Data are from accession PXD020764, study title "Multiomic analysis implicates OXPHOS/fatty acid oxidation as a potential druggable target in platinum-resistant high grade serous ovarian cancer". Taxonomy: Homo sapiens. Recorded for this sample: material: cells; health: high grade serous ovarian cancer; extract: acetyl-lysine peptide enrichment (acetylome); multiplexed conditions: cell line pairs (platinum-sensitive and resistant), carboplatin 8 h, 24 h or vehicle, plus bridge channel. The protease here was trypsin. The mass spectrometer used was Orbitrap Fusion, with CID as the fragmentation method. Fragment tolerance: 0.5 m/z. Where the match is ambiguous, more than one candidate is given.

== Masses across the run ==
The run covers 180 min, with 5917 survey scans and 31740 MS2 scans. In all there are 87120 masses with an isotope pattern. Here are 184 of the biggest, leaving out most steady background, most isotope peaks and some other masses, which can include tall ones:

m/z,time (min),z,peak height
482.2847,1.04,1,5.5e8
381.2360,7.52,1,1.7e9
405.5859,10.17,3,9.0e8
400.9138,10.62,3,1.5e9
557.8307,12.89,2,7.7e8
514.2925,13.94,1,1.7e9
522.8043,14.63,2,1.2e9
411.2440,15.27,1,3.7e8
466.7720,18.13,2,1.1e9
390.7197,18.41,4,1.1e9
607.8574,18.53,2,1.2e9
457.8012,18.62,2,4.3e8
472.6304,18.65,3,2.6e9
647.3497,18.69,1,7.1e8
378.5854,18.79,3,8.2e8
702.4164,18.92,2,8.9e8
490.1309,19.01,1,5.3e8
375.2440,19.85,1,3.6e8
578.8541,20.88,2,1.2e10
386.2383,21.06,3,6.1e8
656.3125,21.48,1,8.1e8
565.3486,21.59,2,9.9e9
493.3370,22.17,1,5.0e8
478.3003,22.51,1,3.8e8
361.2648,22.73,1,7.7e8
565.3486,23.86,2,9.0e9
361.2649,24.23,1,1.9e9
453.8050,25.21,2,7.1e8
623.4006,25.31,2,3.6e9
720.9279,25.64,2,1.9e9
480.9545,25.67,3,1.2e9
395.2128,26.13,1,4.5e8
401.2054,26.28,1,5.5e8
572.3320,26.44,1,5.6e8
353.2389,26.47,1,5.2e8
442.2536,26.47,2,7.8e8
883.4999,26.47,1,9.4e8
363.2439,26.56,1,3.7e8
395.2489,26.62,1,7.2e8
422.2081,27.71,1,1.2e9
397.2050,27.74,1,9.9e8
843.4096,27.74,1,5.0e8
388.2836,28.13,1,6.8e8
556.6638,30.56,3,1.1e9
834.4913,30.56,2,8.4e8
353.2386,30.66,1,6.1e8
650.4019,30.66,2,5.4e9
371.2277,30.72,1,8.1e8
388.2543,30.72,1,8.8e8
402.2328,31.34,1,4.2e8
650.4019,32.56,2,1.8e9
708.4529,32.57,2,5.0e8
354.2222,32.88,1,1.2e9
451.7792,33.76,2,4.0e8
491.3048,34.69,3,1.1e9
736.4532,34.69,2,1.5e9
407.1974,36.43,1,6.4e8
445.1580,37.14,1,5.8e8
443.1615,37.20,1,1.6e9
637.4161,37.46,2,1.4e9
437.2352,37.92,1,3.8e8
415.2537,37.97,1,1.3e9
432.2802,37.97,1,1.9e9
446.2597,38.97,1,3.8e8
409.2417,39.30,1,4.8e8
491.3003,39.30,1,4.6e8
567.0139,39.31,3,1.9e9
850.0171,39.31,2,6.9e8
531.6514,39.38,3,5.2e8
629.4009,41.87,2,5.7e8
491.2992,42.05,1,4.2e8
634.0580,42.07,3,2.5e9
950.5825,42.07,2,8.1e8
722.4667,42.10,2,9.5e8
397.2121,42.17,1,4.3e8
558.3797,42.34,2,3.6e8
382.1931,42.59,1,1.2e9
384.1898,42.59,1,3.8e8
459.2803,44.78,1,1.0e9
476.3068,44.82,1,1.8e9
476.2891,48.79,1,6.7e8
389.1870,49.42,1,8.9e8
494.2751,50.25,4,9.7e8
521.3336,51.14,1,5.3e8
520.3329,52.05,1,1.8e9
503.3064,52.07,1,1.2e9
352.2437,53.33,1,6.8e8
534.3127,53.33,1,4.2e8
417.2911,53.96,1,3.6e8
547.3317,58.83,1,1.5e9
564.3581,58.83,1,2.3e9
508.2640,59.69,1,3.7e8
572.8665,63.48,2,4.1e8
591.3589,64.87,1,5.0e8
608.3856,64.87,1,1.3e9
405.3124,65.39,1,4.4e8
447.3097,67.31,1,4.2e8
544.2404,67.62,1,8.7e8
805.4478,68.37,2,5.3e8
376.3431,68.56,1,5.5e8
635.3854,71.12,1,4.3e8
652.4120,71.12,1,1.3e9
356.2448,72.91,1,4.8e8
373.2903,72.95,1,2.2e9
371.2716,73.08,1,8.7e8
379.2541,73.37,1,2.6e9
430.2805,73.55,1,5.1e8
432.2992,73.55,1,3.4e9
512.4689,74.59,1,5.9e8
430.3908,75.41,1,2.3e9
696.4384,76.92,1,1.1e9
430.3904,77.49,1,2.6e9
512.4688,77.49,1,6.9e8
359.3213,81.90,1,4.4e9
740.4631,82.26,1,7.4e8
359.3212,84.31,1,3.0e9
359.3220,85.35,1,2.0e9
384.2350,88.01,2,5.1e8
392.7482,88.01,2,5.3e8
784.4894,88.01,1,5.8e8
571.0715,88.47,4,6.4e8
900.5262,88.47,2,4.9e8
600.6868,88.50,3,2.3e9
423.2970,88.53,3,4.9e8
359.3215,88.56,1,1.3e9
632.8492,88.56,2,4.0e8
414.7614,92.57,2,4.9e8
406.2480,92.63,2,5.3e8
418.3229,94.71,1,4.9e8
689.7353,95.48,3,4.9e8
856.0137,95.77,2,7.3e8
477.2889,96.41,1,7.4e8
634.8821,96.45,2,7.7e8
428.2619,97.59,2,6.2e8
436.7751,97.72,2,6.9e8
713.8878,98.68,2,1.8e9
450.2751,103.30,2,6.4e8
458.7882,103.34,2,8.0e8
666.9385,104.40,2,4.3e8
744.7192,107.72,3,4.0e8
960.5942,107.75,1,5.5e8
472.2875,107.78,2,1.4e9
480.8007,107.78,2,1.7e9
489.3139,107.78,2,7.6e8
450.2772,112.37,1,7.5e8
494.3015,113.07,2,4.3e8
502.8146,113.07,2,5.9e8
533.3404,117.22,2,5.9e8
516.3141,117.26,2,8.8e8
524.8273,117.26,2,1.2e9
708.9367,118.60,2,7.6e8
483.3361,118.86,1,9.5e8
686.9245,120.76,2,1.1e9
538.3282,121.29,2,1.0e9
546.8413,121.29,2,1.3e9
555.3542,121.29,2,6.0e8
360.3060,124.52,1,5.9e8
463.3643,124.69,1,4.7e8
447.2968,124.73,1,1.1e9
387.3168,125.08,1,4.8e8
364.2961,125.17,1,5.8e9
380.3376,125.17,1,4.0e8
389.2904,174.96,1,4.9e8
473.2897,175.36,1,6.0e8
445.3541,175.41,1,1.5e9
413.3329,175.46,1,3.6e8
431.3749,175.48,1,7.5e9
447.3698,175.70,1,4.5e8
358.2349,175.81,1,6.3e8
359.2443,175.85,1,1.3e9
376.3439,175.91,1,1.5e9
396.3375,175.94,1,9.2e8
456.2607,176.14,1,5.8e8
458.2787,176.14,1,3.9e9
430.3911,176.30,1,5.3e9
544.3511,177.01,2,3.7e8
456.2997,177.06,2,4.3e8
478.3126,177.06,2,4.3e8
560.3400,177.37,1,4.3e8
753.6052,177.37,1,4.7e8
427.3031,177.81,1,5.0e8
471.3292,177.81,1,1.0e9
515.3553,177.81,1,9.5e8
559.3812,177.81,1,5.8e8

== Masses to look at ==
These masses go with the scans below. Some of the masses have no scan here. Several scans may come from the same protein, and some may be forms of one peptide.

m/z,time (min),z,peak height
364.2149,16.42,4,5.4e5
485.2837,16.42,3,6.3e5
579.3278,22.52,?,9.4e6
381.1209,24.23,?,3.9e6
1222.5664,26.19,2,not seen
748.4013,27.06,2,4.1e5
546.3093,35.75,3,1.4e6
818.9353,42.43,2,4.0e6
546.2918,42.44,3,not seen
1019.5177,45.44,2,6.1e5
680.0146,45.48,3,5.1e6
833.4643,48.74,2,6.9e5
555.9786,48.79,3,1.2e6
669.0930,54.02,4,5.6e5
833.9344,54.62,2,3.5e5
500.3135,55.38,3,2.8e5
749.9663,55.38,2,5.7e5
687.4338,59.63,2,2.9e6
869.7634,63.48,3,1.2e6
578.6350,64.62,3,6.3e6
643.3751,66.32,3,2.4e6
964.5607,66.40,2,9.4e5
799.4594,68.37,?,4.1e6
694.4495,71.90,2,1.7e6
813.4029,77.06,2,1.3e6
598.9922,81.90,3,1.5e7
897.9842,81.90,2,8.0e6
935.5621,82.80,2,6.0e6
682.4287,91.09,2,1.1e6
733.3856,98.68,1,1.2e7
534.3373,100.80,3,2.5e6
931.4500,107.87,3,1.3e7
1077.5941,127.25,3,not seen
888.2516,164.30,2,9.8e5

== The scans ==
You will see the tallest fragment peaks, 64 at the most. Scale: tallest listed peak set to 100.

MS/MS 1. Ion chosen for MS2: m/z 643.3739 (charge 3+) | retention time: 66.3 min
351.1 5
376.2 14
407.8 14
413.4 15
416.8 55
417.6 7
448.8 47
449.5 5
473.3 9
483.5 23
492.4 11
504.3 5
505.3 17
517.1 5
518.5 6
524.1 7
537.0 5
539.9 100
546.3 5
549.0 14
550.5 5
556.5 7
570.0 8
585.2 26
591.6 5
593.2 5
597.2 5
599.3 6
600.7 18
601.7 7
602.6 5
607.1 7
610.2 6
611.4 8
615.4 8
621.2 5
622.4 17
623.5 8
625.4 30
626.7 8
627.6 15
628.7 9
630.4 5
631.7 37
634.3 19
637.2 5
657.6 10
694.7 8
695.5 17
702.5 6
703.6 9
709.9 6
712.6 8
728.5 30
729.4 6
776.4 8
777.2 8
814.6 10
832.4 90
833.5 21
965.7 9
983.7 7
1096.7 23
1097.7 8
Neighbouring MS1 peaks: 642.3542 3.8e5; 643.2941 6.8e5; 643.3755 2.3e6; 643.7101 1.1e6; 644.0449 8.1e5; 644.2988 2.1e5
Peak identities: 376.2 is y1 | 505.3 is y2 | 634.3 is y3 | 832.4 is y5 | 416.8 is y5++ | 473.3 is y6++ | 657.6 is b4 | 728.5 is b5 | 413.4 is b6++ | 448.8 is b7++ | 983.7 is b8 | 492.4 is b8++ | 1096.7 is b9 | 549.0 is b9++ | 777.2 is b13++ | 627.6 is y10-H2O++ | 483.5 is b8-H2O++ | 539.9 is b9-H2O++ | 703.6 is b12-H2O++ | 729.4 is b5 13C | 833.5 is y5 13C | 1097.7 is b9 13C
Candidate: [TMT6plex]-SLGK[Acetyl]APASLPTEEK[TMT6plex] (99%)
Source protein: Histone-lysine N-methyltransferase, H3 lysine-36 specific (NSD1, Q96L73)

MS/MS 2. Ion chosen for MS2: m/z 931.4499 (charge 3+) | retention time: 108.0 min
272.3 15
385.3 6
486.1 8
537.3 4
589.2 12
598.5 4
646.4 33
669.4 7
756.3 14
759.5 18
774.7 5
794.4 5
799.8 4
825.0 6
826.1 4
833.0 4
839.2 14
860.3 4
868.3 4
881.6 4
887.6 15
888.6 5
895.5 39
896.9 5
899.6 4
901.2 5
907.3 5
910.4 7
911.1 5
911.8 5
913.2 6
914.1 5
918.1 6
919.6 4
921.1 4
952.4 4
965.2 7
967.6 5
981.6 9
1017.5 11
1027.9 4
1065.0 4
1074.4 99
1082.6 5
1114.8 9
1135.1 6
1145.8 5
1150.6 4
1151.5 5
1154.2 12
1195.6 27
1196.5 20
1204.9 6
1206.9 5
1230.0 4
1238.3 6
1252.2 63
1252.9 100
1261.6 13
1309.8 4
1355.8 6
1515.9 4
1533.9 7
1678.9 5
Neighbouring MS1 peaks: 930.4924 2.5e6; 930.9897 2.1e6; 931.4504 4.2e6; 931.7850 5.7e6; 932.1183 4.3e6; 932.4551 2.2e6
Peak identities: 272.3 is y2 | 385.3 is y3 | 486.1 is y4 | 646.4 is y5 | 759.5 is y6 | 887.6 is y7 | 1114.8 is y9 | 669.4 is b3 | 756.3 is b4 | 981.6 is b6 | 1082.6 is b7 | 1195.6 is b8 | 1355.8 is b9 | 1515.9 is b10 | 1678.9 is b11 | 868.3 is b12++ | 1017.5 is b14++ | 1074.4 is b15++ | 1154.2 is b16++ | 1204.9 is b17++ | 1261.6 is b18++ | 1309.8 is b19++ | 1252.2 is b18-H2O++ | 888.6 is y7 13C | 1196.5 is b8 13C
Candidate: [TMT6plex]-YEFSPQTLC[Carbamidomethyl]C[Carbamidomethyl]YGK[Acetyl]QLC[Carbamidomethyl]TIPR (99%)
Source protein: CREB-binding protein (CREBBP, Q92793)

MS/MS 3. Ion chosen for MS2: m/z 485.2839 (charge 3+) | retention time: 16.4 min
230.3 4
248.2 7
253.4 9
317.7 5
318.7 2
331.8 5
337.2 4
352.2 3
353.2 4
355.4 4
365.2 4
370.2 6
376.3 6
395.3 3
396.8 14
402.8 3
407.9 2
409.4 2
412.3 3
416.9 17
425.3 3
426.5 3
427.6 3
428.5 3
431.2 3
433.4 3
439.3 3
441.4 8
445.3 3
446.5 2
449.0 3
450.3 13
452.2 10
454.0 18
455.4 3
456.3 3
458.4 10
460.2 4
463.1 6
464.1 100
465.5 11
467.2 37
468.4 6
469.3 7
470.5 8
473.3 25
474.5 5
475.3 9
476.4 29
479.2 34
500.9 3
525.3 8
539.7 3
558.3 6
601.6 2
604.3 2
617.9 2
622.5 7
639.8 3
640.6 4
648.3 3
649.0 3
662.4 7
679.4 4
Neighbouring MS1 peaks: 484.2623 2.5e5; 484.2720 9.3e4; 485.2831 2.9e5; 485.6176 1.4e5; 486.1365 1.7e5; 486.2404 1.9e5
Peak identities: 376.3 is y1 | 475.3 is y2 | 396.8 is y4++ | 465.5 is y5++ | 525.3 is b3 | 662.4 is b4 | 416.9 is b5++ | 458.4 is y2-NH3 | 479.2 is precursor-H2O+++
Candidate: [TMT6plex]-SHAHK[Acetyl]M[Oxidation]VK[TMT6plex] (99%)
Source protein: CREB-binding protein (CREBBP, Q92793)

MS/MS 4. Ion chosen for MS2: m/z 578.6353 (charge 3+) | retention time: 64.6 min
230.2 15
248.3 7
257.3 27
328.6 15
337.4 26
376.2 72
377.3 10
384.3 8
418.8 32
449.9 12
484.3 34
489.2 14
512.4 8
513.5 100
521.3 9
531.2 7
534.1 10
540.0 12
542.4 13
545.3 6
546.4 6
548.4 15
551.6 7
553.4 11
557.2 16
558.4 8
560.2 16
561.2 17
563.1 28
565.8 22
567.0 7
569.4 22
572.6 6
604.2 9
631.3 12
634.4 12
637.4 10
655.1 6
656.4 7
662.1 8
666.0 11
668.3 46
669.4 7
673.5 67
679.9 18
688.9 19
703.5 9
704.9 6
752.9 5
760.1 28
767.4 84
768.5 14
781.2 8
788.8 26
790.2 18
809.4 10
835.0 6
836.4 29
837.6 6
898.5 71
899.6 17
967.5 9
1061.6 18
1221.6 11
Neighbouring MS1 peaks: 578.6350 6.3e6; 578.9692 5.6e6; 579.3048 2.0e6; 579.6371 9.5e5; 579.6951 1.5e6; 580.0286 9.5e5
Peak identities: 376.2 is y1 | 513.5 is y2 | 257.3 is y2++ | 673.5 is y3 | 337.4 is y3++ | 836.4 is y4 | 418.8 is y4++ | 967.5 is y5 | 484.3 is y5++ | 534.1 is y6++ | 521.3 is b3 | 668.3 is b4 | 767.4 is b5 | 384.3 is b5++ | 898.5 is b6 | 449.9 is b6++ | 1061.6 is b7 | 531.2 is b7++ | 1221.6 is b8 | 679.9 is b9++ | 656.4 is y3-NH3 | 572.6 is precursor-H2O+++ | 377.3 is y1 13C | 669.4 is b4 13C | 768.5 is b5 13C | 837.6 is y4 13C | 899.6 is b6 13C
Candidate: [TMT6plex]-GYAFVMYC[Carbamidomethyl]HK[TMT6plex] (99%)
Source protein: RNA-binding protein 47 (RBM47, A0AV96)

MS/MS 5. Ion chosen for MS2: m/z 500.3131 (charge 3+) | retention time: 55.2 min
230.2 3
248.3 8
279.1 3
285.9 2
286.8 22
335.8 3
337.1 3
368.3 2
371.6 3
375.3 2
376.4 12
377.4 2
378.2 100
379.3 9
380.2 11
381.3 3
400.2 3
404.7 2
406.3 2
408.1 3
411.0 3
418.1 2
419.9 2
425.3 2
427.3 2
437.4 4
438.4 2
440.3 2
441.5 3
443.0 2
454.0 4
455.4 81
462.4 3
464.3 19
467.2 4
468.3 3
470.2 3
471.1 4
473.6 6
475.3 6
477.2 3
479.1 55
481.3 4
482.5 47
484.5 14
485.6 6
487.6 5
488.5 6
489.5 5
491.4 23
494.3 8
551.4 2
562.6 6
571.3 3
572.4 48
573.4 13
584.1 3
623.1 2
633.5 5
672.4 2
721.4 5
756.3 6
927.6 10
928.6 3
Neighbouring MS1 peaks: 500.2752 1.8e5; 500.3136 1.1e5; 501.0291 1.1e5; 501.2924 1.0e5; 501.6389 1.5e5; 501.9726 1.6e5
Peak identities: 376.4 is y1 | 475.3 is y2 | 572.4 is y3 | 286.8 is y3++ | 248.3 is y4+++ | 927.6 is b6 | 464.3 is b6++ or y6++ | 494.3 is precursor-H2O+++ | 377.4 is y1 13C | 928.6 is b6 13C
Candidate: [TMT6plex]-ETLPSK[Acetyl]PVK[TMT6plex] (99%)
Source protein: Cyclin-dependent kinase 12 (CDK12, Q9NYV4)

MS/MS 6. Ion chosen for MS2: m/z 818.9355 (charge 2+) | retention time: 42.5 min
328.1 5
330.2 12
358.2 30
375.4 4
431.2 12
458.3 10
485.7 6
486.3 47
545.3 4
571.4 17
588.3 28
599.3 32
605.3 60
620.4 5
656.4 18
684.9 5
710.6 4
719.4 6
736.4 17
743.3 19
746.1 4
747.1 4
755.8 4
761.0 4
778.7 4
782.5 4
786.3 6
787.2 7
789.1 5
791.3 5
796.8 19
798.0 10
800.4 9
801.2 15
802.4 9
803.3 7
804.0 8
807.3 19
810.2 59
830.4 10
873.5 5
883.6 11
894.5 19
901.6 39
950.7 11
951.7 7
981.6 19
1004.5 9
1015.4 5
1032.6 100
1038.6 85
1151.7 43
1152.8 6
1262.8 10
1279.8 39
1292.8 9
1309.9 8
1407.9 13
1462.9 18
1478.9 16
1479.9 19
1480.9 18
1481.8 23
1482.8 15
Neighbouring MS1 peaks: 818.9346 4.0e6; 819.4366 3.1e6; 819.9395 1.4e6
Peak identities: 605.3 is y4 | 736.4 is y5 | 807.3 is y6 | 894.5 is y7 | 981.6 is y8 | 1038.6 is y9 | 1151.7 is y10 | 1279.8 is y11 | 358.2 is b1 | 486.3 is b2 | 599.3 is b3 | 656.4 is b4 | 743.3 is b5 | 830.4 is b6 | 901.6 is b7 | 1032.6 is b8 | 1292.8 is b10 | 1462.9 is b11 | 328.1 is y2-NH3 | 588.3 is y4-NH3 | 719.4 is y5-NH3 | 883.6 is b7-H2O | 1015.4 is b8-NH3 | 330.2 is a1 | 458.3 is a2 | 571.4 is a3 | 873.5 is a7 | 1004.5 is a8 | 810.2 is precursor-H2O++ | 1152.8 is y10 13C
Candidate: [TMT6plex]-QQIGSSAMPYK[Acetyl]R (99%)
Source protein: Adenylosuccinate lyase (ADSL, P30566)

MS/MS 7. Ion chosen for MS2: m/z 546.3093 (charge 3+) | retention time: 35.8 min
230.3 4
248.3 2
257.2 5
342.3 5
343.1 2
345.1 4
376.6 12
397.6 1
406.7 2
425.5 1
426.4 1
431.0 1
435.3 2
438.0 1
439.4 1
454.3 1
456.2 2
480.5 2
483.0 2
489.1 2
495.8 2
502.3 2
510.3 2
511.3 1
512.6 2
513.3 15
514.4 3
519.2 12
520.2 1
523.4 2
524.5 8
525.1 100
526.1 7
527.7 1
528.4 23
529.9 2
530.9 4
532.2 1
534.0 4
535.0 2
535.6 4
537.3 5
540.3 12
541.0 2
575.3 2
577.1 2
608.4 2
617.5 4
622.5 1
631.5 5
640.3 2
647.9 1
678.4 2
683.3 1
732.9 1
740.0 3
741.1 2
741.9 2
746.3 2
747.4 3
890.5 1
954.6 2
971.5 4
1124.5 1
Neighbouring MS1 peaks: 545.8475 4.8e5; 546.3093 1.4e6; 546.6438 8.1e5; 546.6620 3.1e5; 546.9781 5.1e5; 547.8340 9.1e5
Peak identities: 376.6 is y1 | 513.3 is y2 | 257.2 is y2++ | 342.3 is y3++ | 530.9 is y6++ | 631.5 is b8++ | 540.3 is precursor-H2O+++ | 514.4 is y2 13C
Candidate: [TMT6plex]-LYATM[Oxidation]EK[Acetyl]HK[TMT6plex] (99%)
Source protein: CREB-binding protein (CREBBP, Q92793) (or a close relative)

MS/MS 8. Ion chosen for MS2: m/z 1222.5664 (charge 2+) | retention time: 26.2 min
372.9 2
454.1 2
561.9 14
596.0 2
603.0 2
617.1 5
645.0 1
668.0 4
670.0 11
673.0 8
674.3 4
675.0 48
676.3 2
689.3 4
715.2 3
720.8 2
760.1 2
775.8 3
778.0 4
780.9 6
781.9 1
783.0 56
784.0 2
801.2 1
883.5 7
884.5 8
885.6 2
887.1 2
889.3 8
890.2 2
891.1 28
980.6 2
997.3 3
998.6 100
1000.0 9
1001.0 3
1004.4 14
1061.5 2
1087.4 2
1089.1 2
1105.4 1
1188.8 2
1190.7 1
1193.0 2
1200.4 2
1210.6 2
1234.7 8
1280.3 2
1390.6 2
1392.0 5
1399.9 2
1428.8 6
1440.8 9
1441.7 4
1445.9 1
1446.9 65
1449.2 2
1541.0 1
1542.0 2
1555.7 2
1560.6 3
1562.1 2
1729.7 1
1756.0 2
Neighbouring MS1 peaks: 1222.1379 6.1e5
Peak identities: 998.6 is y9 | 1210.6 is y11 | 1440.8 is y13 | 689.3 is b4 | 889.3 is b6 | 1004.4 is b7 | 1234.7 is b9 | 1446.9 is b11 | 883.5 is y8-H2O | 884.5 is y8-NH3 | 1428.8 is b11-H2O | 885.6 is y8-NH3 13C | 890.2 is b6 13C | 1441.7 is y13 13C
Candidate: [TMT6plex]-TETQAEDTEPDPGESK[Acetyl]GEPR (90%)
Source protein: CREB-binding protein (CREBBP, Q92793)

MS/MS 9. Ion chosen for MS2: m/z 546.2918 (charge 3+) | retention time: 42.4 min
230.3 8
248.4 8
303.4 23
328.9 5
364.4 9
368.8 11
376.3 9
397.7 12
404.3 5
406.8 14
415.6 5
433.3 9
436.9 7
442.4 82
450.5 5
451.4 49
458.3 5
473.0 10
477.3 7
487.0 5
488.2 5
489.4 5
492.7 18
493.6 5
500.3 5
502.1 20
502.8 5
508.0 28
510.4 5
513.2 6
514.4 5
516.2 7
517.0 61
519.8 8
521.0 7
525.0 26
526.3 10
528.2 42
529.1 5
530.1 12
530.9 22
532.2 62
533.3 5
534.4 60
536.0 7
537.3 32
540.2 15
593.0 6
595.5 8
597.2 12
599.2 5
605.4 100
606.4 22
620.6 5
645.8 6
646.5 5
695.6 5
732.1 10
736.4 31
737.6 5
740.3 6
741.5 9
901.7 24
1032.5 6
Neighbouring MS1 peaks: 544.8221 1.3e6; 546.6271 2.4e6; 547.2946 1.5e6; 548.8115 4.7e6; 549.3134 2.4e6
Same neutral mass as scan 6, in a different charge state and at about the same time. Shared peaks include scan 6's b7, b8, y4 and y5.
Peak identities: 605.4 is y4 | 303.4 is y4++ | 736.4 is y5 | 368.8 is y5++ | 404.3 is y6++ | 519.8 is y9++ | 901.7 is b7 | 451.4 is b7++ | 1032.5 is b8 | 517.0 is b8++ | 732.1 is b11++ | 406.8 is b6-H2O++ | 442.4 is b7-H2O++ | 458.3 is a2 | 508.0 is b8-H2O++ or y3 | 606.4 is y4 13C | 737.6 is y5 13C
Candidate: [TMT6plex]-QQIGSSAMPYK[Acetyl]R (80%)
Source protein: Adenylosuccinate lyase (ADSL, P30566), if the peptide is right

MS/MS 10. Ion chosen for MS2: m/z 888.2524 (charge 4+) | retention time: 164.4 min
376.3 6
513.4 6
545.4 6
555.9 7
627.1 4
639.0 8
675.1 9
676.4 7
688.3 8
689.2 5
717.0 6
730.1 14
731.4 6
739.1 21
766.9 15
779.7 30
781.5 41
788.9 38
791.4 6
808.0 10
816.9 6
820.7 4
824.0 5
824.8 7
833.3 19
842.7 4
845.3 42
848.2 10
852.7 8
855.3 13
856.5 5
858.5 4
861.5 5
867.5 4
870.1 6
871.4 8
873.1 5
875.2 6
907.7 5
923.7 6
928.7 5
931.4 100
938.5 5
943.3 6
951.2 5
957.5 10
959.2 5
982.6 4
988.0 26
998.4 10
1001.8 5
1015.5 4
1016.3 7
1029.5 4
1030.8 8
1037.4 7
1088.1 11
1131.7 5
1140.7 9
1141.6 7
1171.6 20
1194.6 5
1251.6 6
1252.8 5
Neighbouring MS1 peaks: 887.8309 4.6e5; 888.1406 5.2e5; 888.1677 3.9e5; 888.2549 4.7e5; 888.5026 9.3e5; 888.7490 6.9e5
Peak identities: 1171.6 is y11 | 833.3 is y16++ | 931.4 is y18++ | 988.0 is y19++ | 1037.4 is y20++ | 739.1 is b10++ | 788.9 is b11++ | 845.3 is b12++ | 731.4 is y7-NH3 | 998.4 is y10-NH3
Candidate: [TMT6plex]-YARPEWMIVTVLPVPPLSVRPAVVMQGSAR isolated at M+1 (80%)
Source protein: DNA-directed RNA polymerase II subunit RPB1 (POLR2A, P24928), if the peptide is right

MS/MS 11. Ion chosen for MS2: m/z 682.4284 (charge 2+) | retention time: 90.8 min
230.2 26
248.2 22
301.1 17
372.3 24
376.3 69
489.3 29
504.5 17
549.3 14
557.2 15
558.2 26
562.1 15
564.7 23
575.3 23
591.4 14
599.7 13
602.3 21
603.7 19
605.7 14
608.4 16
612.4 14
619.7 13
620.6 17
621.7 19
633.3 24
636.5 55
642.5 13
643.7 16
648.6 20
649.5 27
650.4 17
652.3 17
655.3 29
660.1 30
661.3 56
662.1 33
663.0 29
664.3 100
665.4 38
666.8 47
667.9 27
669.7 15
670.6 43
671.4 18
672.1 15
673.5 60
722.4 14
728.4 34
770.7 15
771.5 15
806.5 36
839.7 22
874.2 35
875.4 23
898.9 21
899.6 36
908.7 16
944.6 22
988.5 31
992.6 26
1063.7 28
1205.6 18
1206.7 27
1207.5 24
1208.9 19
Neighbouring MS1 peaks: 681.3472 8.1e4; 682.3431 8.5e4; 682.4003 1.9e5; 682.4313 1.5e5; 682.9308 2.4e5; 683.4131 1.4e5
Peak identities: 376.3 is y1 | 489.3 is y2 | 636.5 is y3 | 806.5 is y4 | 992.6 is y5 | 1063.7 is y6 | 301.1 is b1 | 372.3 is b2 | 558.2 is b3 | 728.4 is b4 | 988.5 is b6 | 673.5 is precursor-H2O++
Candidate: [TMT6plex]-AAWK[Acetyl]FIK[TMT6plex] (99%)
Source protein: Puromycin-sensitive aminopeptidase (NPEPPS, P55786)

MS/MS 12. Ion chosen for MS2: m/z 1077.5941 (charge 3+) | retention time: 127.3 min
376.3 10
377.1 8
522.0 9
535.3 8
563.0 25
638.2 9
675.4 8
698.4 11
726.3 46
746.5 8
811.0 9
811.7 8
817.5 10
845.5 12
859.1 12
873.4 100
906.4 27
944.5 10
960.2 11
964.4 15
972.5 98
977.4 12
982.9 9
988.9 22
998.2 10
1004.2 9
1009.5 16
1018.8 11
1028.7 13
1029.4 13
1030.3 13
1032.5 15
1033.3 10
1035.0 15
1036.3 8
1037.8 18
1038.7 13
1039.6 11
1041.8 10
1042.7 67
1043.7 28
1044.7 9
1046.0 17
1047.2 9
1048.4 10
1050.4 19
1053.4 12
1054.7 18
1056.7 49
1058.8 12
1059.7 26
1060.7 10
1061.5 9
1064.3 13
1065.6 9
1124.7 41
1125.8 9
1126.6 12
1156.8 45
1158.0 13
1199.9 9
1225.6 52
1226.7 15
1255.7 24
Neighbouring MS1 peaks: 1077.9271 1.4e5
Peak identities: 376.3 is y1 | 675.4 is y3 | 746.5 is y4 | 817.5 is y5 | 1042.7 is y7 | 522.0 is y7++ | 1156.8 is y8 | 1255.7 is y9 | 972.5 is y26+++ | 906.4 is b8 | 977.4 is b9 | 1124.7 is b10 | 1225.6 is b11 | 811.0 is b15++ | 988.9 is b18++ | 1043.7 is y7 13C | 1125.8 is b10 13C | 1158.0 is y8 13C | 1226.7 is b11 13C
Candidate: [TMT6plex]-SSGTASSVAFTPLQGLEIVNPQAAEK[Acetyl]K[TMT6plex] (90%)
Source protein: U4/U6 small nuclear ribonucleoprotein Prp31 (PRPF31, Q8WWY3)

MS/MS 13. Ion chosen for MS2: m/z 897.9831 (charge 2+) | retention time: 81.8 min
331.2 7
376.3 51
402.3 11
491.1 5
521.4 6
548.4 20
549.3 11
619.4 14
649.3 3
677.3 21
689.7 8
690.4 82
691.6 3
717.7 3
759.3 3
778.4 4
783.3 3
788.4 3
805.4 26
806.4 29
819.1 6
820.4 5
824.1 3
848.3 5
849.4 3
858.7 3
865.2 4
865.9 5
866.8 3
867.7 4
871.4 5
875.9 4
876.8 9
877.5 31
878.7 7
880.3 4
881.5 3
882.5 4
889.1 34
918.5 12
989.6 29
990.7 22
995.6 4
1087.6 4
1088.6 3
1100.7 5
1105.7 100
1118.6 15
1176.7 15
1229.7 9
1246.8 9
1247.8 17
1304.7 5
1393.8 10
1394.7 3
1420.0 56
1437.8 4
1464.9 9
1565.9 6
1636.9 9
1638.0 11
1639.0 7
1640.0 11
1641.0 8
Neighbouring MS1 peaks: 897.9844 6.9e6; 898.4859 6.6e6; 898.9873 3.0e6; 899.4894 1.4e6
Peak identities: 376.3 is y1 | 548.4 is y3 | 619.4 is y4 | 690.4 is y5 | 805.4 is y6 | 918.5 is y7 | 989.6 is y8 | 1118.6 is y9 | 1246.8 is y10 | 1393.8 is y11 | 1464.9 is y12 | 331.2 is b1 | 402.3 is b2 | 677.3 is b4 | 806.4 is b5 | 877.5 is b6 | 1105.7 is b8 | 1176.7 is b9 | 1247.8 is b10 | 1304.7 is b11 | 1100.7 is y9-H2O | 1087.6 is b8-H2O | 521.4 is a3 | 1229.7 is b10-H2O or y10-NH3 | 889.1 is precursor-H2O++ | 691.6 is y5 13C | 878.7 is b6 13C | 1394.7 is y11 13C
Candidate: [TMT6plex]-TAFQEALDAAGDK[TMT6plex] (99%)
Source protein: Thioredoxin (TXN, P10599)

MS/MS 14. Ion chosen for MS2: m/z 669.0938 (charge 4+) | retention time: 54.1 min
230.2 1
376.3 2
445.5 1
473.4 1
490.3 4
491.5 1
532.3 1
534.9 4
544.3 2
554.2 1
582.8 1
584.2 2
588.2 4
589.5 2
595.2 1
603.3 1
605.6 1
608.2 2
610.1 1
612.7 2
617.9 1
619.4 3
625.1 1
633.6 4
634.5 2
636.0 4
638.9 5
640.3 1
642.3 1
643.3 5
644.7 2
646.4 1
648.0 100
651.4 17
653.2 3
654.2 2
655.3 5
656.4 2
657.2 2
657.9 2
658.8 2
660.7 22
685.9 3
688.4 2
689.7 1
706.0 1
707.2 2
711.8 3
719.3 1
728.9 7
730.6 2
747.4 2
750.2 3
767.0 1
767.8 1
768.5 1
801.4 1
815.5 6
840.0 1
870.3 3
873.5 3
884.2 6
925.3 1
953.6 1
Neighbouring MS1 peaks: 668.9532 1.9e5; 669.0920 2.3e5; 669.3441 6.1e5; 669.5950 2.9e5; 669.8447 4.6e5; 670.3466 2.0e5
Peak identities: 376.3 is y1 | 490.3 is y2 | 619.4 is y3 | 711.8 is y9++ | 873.5 is y11++ | 655.3 is b4 | 815.5 is b11++ | 884.2 is b12++ | 656.4 is b4 13C
Candidate: [TMT6plex]-QLIALC[Carbamidomethyl]C[Carbamidomethyl]YHAK[Acetyl]HC[Carbamidomethyl]QENK[TMT6plex] (99%)
Source protein: CREB-binding protein (CREBBP, Q92793) (or a close relative)

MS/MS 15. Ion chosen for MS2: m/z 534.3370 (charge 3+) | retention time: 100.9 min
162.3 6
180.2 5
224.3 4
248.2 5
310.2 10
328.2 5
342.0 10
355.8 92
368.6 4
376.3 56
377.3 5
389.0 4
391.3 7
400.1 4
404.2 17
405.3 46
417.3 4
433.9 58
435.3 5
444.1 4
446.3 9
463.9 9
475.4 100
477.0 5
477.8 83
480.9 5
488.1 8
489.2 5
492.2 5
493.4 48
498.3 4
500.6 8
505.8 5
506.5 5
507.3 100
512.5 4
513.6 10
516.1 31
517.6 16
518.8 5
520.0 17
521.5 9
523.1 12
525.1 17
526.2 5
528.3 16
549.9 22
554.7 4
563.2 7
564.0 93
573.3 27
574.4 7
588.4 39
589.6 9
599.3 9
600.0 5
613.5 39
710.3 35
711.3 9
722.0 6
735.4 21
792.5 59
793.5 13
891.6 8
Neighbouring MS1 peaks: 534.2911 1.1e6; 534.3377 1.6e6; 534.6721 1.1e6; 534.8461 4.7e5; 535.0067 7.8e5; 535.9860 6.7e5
Peak identities: 376.3 is y1 | 475.4 is y2 | 588.4 is y3 | 735.4 is y4 | 792.5 is y5 | 891.6 is y6 | 446.3 is y6++ | 573.3 is b3 | 710.3 is b4 | 355.8 is b4++ | 405.3 is b5++ | 433.9 is b6++ | 507.3 is b7++ | 564.0 is b8++ | 613.5 is b9++ | 498.3 is b7-H2O++ | 528.3 is precursor-H2O+++ | 377.3 is y1 13C | 574.4 is b3 13C | 589.6 is y3 13C | 711.3 is b4 13C | 793.5 is y5 13C
Candidate: [TMT6plex]-PVFHVGFLVK[TMT6plex] (99%)
Source protein: DNA-directed RNA polymerase II subunit RPB1 (POLR2A, P24928)

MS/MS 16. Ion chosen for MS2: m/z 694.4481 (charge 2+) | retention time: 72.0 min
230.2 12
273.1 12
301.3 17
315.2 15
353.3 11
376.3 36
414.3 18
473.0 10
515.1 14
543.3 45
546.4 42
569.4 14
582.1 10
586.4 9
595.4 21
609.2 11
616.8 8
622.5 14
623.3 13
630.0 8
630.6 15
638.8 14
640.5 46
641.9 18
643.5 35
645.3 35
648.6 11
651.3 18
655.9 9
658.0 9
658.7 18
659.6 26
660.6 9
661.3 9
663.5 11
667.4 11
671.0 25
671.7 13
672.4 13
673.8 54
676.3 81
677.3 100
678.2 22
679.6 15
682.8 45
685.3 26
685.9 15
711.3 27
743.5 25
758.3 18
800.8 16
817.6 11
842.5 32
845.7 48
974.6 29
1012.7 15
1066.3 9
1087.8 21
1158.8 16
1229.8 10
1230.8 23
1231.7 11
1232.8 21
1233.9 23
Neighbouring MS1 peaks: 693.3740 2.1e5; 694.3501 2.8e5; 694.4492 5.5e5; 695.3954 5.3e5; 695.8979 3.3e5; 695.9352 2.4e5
Peak identities: 376.3 is y1 | 546.4 is y2 | 645.3 is y3 | 845.7 is y5 | 974.6 is y6 | 1087.8 is y7 | 301.3 is b1 | 414.3 is b2 | 543.3 is b3 | 743.5 is b5 | 842.5 is b6 | 1012.7 is b7
Candidate: [TMT6plex]-AIESLVK[Acetyl]K[TMT6plex] (99%)
Source protein: Mothers against decapentaplegic homolog 4 (SMAD4, Q13485)

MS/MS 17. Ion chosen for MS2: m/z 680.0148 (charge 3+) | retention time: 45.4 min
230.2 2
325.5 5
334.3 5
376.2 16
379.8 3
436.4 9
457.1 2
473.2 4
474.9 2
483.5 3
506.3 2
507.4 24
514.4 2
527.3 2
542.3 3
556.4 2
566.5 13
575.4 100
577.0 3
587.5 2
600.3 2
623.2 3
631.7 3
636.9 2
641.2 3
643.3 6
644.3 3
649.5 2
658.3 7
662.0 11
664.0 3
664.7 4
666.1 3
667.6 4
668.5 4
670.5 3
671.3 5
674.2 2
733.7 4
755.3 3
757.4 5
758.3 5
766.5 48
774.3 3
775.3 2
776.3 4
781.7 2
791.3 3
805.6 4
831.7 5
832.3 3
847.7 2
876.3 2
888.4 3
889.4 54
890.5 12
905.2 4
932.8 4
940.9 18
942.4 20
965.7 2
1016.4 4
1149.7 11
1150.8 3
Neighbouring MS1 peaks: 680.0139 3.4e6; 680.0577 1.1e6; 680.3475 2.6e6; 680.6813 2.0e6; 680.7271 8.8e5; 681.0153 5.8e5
Peak identities: 376.2 is y1 | 507.4 is y2 | 805.6 is y4 | 1149.7 is y7 | 575.4 is y7++ | 776.3 is b5 | 889.4 is b6 | 766.5 is b11++ | 566.5 is y7-H2O++ | 436.4 is b6-H2O++ | 890.5 is b6 13C | 1150.8 is y7 13C
Candidate: [TMT6plex]-NANC[Carbamidomethyl]SLPSC[Carbamidomethyl]QK[Acetyl]MK[TMT6plex] (99%)
Source protein: CREB-binding protein (CREBBP, Q92793) (or a close relative)

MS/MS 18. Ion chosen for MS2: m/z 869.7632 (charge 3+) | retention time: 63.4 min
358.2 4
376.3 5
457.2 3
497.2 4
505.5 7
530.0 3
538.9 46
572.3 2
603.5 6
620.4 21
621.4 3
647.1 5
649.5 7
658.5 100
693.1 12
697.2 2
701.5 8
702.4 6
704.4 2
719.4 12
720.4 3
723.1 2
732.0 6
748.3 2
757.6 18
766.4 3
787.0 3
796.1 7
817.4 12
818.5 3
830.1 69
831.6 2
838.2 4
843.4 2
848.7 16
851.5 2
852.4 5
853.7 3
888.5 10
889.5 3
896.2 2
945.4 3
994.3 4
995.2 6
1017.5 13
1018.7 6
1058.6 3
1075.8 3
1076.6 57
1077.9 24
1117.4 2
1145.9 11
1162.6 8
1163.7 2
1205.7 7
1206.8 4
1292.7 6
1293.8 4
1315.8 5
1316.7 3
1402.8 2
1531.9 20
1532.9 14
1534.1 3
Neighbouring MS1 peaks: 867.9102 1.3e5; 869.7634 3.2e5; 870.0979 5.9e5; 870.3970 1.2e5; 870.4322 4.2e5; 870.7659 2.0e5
Peak identities: 376.3 is y1 | 505.5 is y2 | 620.4 is y3 | 719.4 is y4 | 848.7 is y5 | 1076.6 is y7 | 538.9 is y7++ | 1205.7 is y8 | 1292.7 is y9 | 647.1 is y9++ | 732.0 is y10++ | 796.1 is y11++ | 896.2 is y13++ | 704.4 is b4 | 817.4 is b5 | 888.5 is b6 | 1017.5 is b7 | 1315.8 is b9 | 658.5 is b9++ | 1402.8 is b10 | 1531.9 is b11 | 766.4 is b11++ | 1058.6 is y7-H2O | 693.1 is b10-H2O++ | 757.6 is b11-H2O++ | 621.4 is y3 13C | 720.4 is y4 13C | 818.5 is b5 13C | 889.5 is b6 13C | 1018.7 is b7 13C | 1206.8 is y8 13C | 1293.8 is y9 13C | 1316.7 is b9 13C | 1532.9 is b11 13C
Candidate: [TMT6plex]-EETDIAEQK[Acetyl]SEPMEVDEK[TMT6plex] (99%)
Source protein: CREB-binding protein (CREBBP, Q92793)

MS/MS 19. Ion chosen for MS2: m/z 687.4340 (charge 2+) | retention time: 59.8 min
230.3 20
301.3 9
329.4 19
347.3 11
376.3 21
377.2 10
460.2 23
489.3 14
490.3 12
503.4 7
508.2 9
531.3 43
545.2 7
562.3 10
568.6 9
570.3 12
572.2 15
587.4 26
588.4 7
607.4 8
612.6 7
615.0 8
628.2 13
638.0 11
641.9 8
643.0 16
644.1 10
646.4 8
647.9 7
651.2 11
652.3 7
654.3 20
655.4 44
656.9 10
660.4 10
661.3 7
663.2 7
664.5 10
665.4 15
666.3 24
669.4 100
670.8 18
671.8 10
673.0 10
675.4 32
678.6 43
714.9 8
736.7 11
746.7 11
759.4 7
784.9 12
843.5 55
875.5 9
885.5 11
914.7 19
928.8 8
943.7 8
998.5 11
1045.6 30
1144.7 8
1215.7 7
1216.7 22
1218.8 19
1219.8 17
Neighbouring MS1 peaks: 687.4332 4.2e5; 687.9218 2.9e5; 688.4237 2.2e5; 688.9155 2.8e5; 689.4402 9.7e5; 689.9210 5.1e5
Peak identities: 376.3 is y1 | 489.3 is y2 | 843.5 is y5 | 914.7 is y6 | 1045.6 is y7 | 460.2 is b2 | 531.3 is b3 | 885.5 is b6 | 998.5 is b7 | 301.3 is a1 | 503.4 is a3 | 678.6 is precursor-H2O++
Candidate: [TMT6plex]-VMAPSK[Acetyl]IK[TMT6plex] (99%)
Source protein: Ubinuclein-1 (UBN1, Q9NPG3)

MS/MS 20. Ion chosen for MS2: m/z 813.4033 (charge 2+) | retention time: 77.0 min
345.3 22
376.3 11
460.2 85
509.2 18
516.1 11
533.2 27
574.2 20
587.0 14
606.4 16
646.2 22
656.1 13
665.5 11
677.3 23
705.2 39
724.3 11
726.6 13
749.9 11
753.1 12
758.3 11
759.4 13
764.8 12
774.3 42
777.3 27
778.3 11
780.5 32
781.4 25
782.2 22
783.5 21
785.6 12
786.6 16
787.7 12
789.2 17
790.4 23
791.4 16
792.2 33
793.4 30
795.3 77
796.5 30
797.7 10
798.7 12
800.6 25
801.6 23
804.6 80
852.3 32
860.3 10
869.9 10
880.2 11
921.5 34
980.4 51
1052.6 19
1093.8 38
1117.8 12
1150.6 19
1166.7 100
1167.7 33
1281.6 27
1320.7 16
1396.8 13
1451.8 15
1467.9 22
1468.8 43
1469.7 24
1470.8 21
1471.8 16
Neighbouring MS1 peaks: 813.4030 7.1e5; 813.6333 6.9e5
Peak identities: 533.2 is y4 | 774.3 is y6 | 921.5 is y7 | 1052.6 is y8 | 1166.7 is y9 | 1281.6 is y10 | 345.3 is b1 | 460.2 is b2 | 574.2 is b3 | 705.2 is b4 | 852.3 is b5 | 980.4 is b6 | 1150.6 is b8 | 1320.7 is b9 | 677.3 is a4 | 804.6 is precursor-H2O++ | 1167.7 is y9 13C
Candidate: [TMT6plex]-DDNMFQIGK[Acetyl]MR (99%)
Source protein: Activated RNA polymerase II transcriptional coactivator p15 (SUB1, P53999)

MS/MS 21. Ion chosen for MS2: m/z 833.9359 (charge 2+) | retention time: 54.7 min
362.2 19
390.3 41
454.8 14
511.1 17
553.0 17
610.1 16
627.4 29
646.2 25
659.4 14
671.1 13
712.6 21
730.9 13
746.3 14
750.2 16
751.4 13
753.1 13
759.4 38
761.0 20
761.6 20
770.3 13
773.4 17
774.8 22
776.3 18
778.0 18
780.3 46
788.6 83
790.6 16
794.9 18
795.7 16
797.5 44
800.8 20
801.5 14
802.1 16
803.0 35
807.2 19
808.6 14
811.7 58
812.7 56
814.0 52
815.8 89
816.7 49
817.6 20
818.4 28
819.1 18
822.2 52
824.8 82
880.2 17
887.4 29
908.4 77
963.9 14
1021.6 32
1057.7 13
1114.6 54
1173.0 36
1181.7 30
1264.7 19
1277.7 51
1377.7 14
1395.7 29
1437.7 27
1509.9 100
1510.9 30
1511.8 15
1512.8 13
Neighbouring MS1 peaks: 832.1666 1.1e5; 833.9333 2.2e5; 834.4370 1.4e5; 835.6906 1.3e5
Relative to scan 2, this peptide measures about 1125.47 Da lighter. Shared peaks include that scan's y5, y6, y7 and y9. Moved by the same mass, divided by the ion's charge: scan 2's b10 to 390.3 (b1 here), b14++ to 454.8 (b5++ here).
Peak identities: 646.2 is y5 | 759.4 is y6 | 887.4 is y7 | 1057.7 is y8 | 1114.6 is y9 | 1277.7 is y10 | 390.3 is b1 | 610.1 is b3 | 780.3 is b4 | 908.4 is b5 | 454.8 is b5++ | 1021.6 is b6 | 1181.7 is b7 | 1395.7 is b9 | 1264.7 is b8-H2O | 1377.7 is b9-H2O | 362.2 is a1 | 824.8 is precursor-H2O++
Candidate: [TMT6plex]-C[Carbamidomethyl]YGK[Acetyl]QLC[Carbamidomethyl]TIPR (99%)
Source protein: CREB-binding protein (CREBBP, Q92793) (or a close relative)

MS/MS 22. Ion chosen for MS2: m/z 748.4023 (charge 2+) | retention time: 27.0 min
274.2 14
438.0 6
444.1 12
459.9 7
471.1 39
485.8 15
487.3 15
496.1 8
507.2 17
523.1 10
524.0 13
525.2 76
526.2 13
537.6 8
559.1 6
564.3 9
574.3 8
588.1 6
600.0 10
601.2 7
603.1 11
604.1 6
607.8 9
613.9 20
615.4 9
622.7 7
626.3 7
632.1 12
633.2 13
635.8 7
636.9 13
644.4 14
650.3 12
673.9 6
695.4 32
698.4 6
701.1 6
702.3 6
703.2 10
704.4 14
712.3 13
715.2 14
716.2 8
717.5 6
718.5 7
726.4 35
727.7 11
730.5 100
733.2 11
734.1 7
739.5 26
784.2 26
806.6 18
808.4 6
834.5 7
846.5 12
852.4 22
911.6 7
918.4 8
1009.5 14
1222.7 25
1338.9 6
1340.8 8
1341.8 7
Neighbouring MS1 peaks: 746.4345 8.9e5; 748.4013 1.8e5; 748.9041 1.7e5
Peak identities: 274.2 is y2 | 644.4 is y6 | 846.5 is y8 | 1009.5 is y9 | 487.3 is b2 | 650.3 is b3 | 852.4 is b5 | 1222.7 is b9 | 626.3 is y6-H2O | 633.2 is b3-NH3 | 834.5 is b5-H2O | 739.5 is precursor-H2O++
Candidate: [TMT6plex]-SK[Acetyl]YTTPSGEVR (99%)
Source protein: Puromycin-sensitive aminopeptidase (NPEPPS, P55786) (or a close relative)

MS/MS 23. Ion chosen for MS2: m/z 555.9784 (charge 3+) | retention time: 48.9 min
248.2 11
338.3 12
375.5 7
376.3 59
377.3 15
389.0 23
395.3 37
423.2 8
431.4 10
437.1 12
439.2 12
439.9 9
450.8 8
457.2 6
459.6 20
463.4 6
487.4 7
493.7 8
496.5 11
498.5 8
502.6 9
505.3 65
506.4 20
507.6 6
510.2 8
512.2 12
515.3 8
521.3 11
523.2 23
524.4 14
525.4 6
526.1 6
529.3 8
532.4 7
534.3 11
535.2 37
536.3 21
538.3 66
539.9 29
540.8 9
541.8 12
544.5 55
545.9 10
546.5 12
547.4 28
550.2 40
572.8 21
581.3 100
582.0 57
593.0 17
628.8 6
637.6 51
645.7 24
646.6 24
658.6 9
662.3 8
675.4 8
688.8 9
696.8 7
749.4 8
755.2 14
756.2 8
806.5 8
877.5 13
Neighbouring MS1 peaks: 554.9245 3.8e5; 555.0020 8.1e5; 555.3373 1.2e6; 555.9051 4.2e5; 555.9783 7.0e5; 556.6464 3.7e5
Peak identities: 376.3 is y1 | 505.3 is y2 | 675.4 is y3 | 338.3 is y3++ | 459.6 is y6++ | 515.3 is b3 | 662.3 is b4 | 749.4 is b5 | 806.5 is b6 | 877.5 is b7 | 439.2 is b7++ | 496.5 is b8++ | 581.3 is b9++ | 645.7 is b10++ | 550.2 is precursor-H2O+++ | 377.3 is y1 13C | 506.4 is y2 13C
Candidate: [TMT6plex]-VGEFSGANK[Acetyl]EK[TMT6plex] (99%)
Source protein: Thioredoxin (TXN, P10599)

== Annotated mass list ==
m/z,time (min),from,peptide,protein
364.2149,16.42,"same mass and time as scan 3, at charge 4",[TMT6plex]-SHAHK[Acetyl]M[Oxidation]VK[TMT6plex],CREBBP
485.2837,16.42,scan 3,[TMT6plex]-SHAHK[Acetyl]M[Oxidation]VK[TMT6plex],CREBBP
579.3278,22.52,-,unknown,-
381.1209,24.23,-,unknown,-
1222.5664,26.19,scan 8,[TMT6plex]-TETQAEDTEPDPGESK[Acetyl]GEPR,CREBBP
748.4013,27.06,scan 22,[TMT6plex]-SK[Acetyl]YTTPSGEVR,NPEPPS (or a close relative)
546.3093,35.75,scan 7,[TMT6plex]-LYATM[Oxidation]EK[Acetyl]HK[TMT6plex],CREBBP (or a close relative)
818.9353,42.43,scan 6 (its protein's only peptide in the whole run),[TMT6plex]-QQIGSSAMPYK[Acetyl]R,ADSL (rests on one peptide)
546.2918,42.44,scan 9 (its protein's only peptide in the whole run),[TMT6plex]-QQIGSSAMPYK[Acetyl]R (uncertain),"ADSL, if the peptide is right (rests on one peptide)"
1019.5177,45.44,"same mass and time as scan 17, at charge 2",[TMT6plex]-NANC[Carbamidomethyl]SLPSC[Carbamidomethyl]QK[Acetyl]MK[TMT6plex],CREBBP (or a close relative)
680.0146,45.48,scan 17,[TMT6plex]-NANC[Carbamidomethyl]SLPSC[Carbamidomethyl]QK[Acetyl]MK[TMT6plex],CREBBP (or a close relative)
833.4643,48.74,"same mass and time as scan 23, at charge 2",[TMT6plex]-VGEFSGANK[Acetyl]EK[TMT6plex],TXN
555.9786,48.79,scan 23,[TMT6plex]-VGEFSGANK[Acetyl]EK[TMT6plex],TXN
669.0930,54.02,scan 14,[TMT6plex]-QLIALC[Carbamidomethyl]C[Carbamidomethyl]YHAK[Acetyl]HC[Carbamidomethyl]QENK[TMT6plex],CREBBP (or a close relative)
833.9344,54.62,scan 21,[TMT6plex]-C[Carbamidomethyl]YGK[Acetyl]QLC[Carbamidomethyl]TIPR,CREBBP (or a close relative)
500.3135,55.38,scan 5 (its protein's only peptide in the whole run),[TMT6plex]-ETLPSK[Acetyl]PVK[TMT6plex],CDK12 (rests on one peptide)
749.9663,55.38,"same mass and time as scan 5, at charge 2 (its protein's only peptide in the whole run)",[TMT6plex]-ETLPSK[Acetyl]PVK[TMT6plex],CDK12 (rests on one peptide)
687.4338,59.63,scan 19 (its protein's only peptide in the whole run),[TMT6plex]-VMAPSK[Acetyl]IK[TMT6plex],UBN1 (rests on one peptide)
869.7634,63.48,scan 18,[TMT6plex]-EETDIAEQK[Acetyl]SEPMEVDEK[TMT6plex],CREBBP
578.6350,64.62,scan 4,[TMT6plex]-GYAFVMYC[Carbamidomethyl]HK[TMT6plex],RBM47
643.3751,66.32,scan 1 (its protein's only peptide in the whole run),[TMT6plex]-SLGK[Acetyl]APASLPTEEK[TMT6plex],NSD1 (rests on one peptide)
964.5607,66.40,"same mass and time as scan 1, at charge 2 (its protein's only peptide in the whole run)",[TMT6plex]-SLGK[Acetyl]APASLPTEEK[TMT6plex],NSD1 (rests on one peptide)
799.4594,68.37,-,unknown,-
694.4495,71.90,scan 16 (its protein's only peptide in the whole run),[TMT6plex]-AIESLVK[Acetyl]K[TMT6plex],SMAD4 (rests on one peptide)
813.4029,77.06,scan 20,[TMT6plex]-DDNMFQIGK[Acetyl]MR,SUB1
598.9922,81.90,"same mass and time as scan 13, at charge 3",[TMT6plex]-TAFQEALDAAGDK[TMT6plex],TXN
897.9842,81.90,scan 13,[TMT6plex]-TAFQEALDAAGDK[TMT6plex],TXN
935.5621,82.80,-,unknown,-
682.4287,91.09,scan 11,[TMT6plex]-AAWK[Acetyl]FIK[TMT6plex],NPEPPS
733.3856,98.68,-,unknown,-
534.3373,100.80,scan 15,[TMT6plex]-PVFHVGFLVK[TMT6plex],POLR2A
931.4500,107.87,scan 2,[TMT6plex]-YEFSPQTLC[Carbamidomethyl]C[Carbamidomethyl]YGK[Acetyl]QLC[Carbamidomethyl]TIPR,CREBBP
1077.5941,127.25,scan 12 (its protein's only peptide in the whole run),[TMT6plex]-SSGTASSVAFTPLQGLEIVNPQAAEK[Acetyl]K[TMT6plex],PRPF31 (rests on one peptide)
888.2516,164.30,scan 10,[TMT6plex]-YARPEWMIVTVLPVPPLSVRPAVVMQGSAR isolated at M+1 (uncertain),"POLR2A, if the peptide is right"

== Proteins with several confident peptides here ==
- Scans 2, 3, 7, 8, 14, 17, 18 and 21: 8 peptides of CREB-binding protein (CREBBP, Q92793). These scans cover residues 999-1018, 1034-1051, 1204-1223, 1621-1629, 1737-1744, 1787-1799 and 1821-1837 of its 2442 residues. 4 of the peptides could also come from a close relative.
- Scans 11 and 22: 2 peptides of Puromycin-sensitive aminopeptidase (NPEPPS, P55786). These scans cover residues 162-172 and 826-832 of its 919 residues. 1 of the peptides could also come from a close relative.
- Scans 13 and 23: 2 peptides of Thioredoxin (TXN, P10599). These scans cover residues 9-21 and 86-96 of its 105 residues.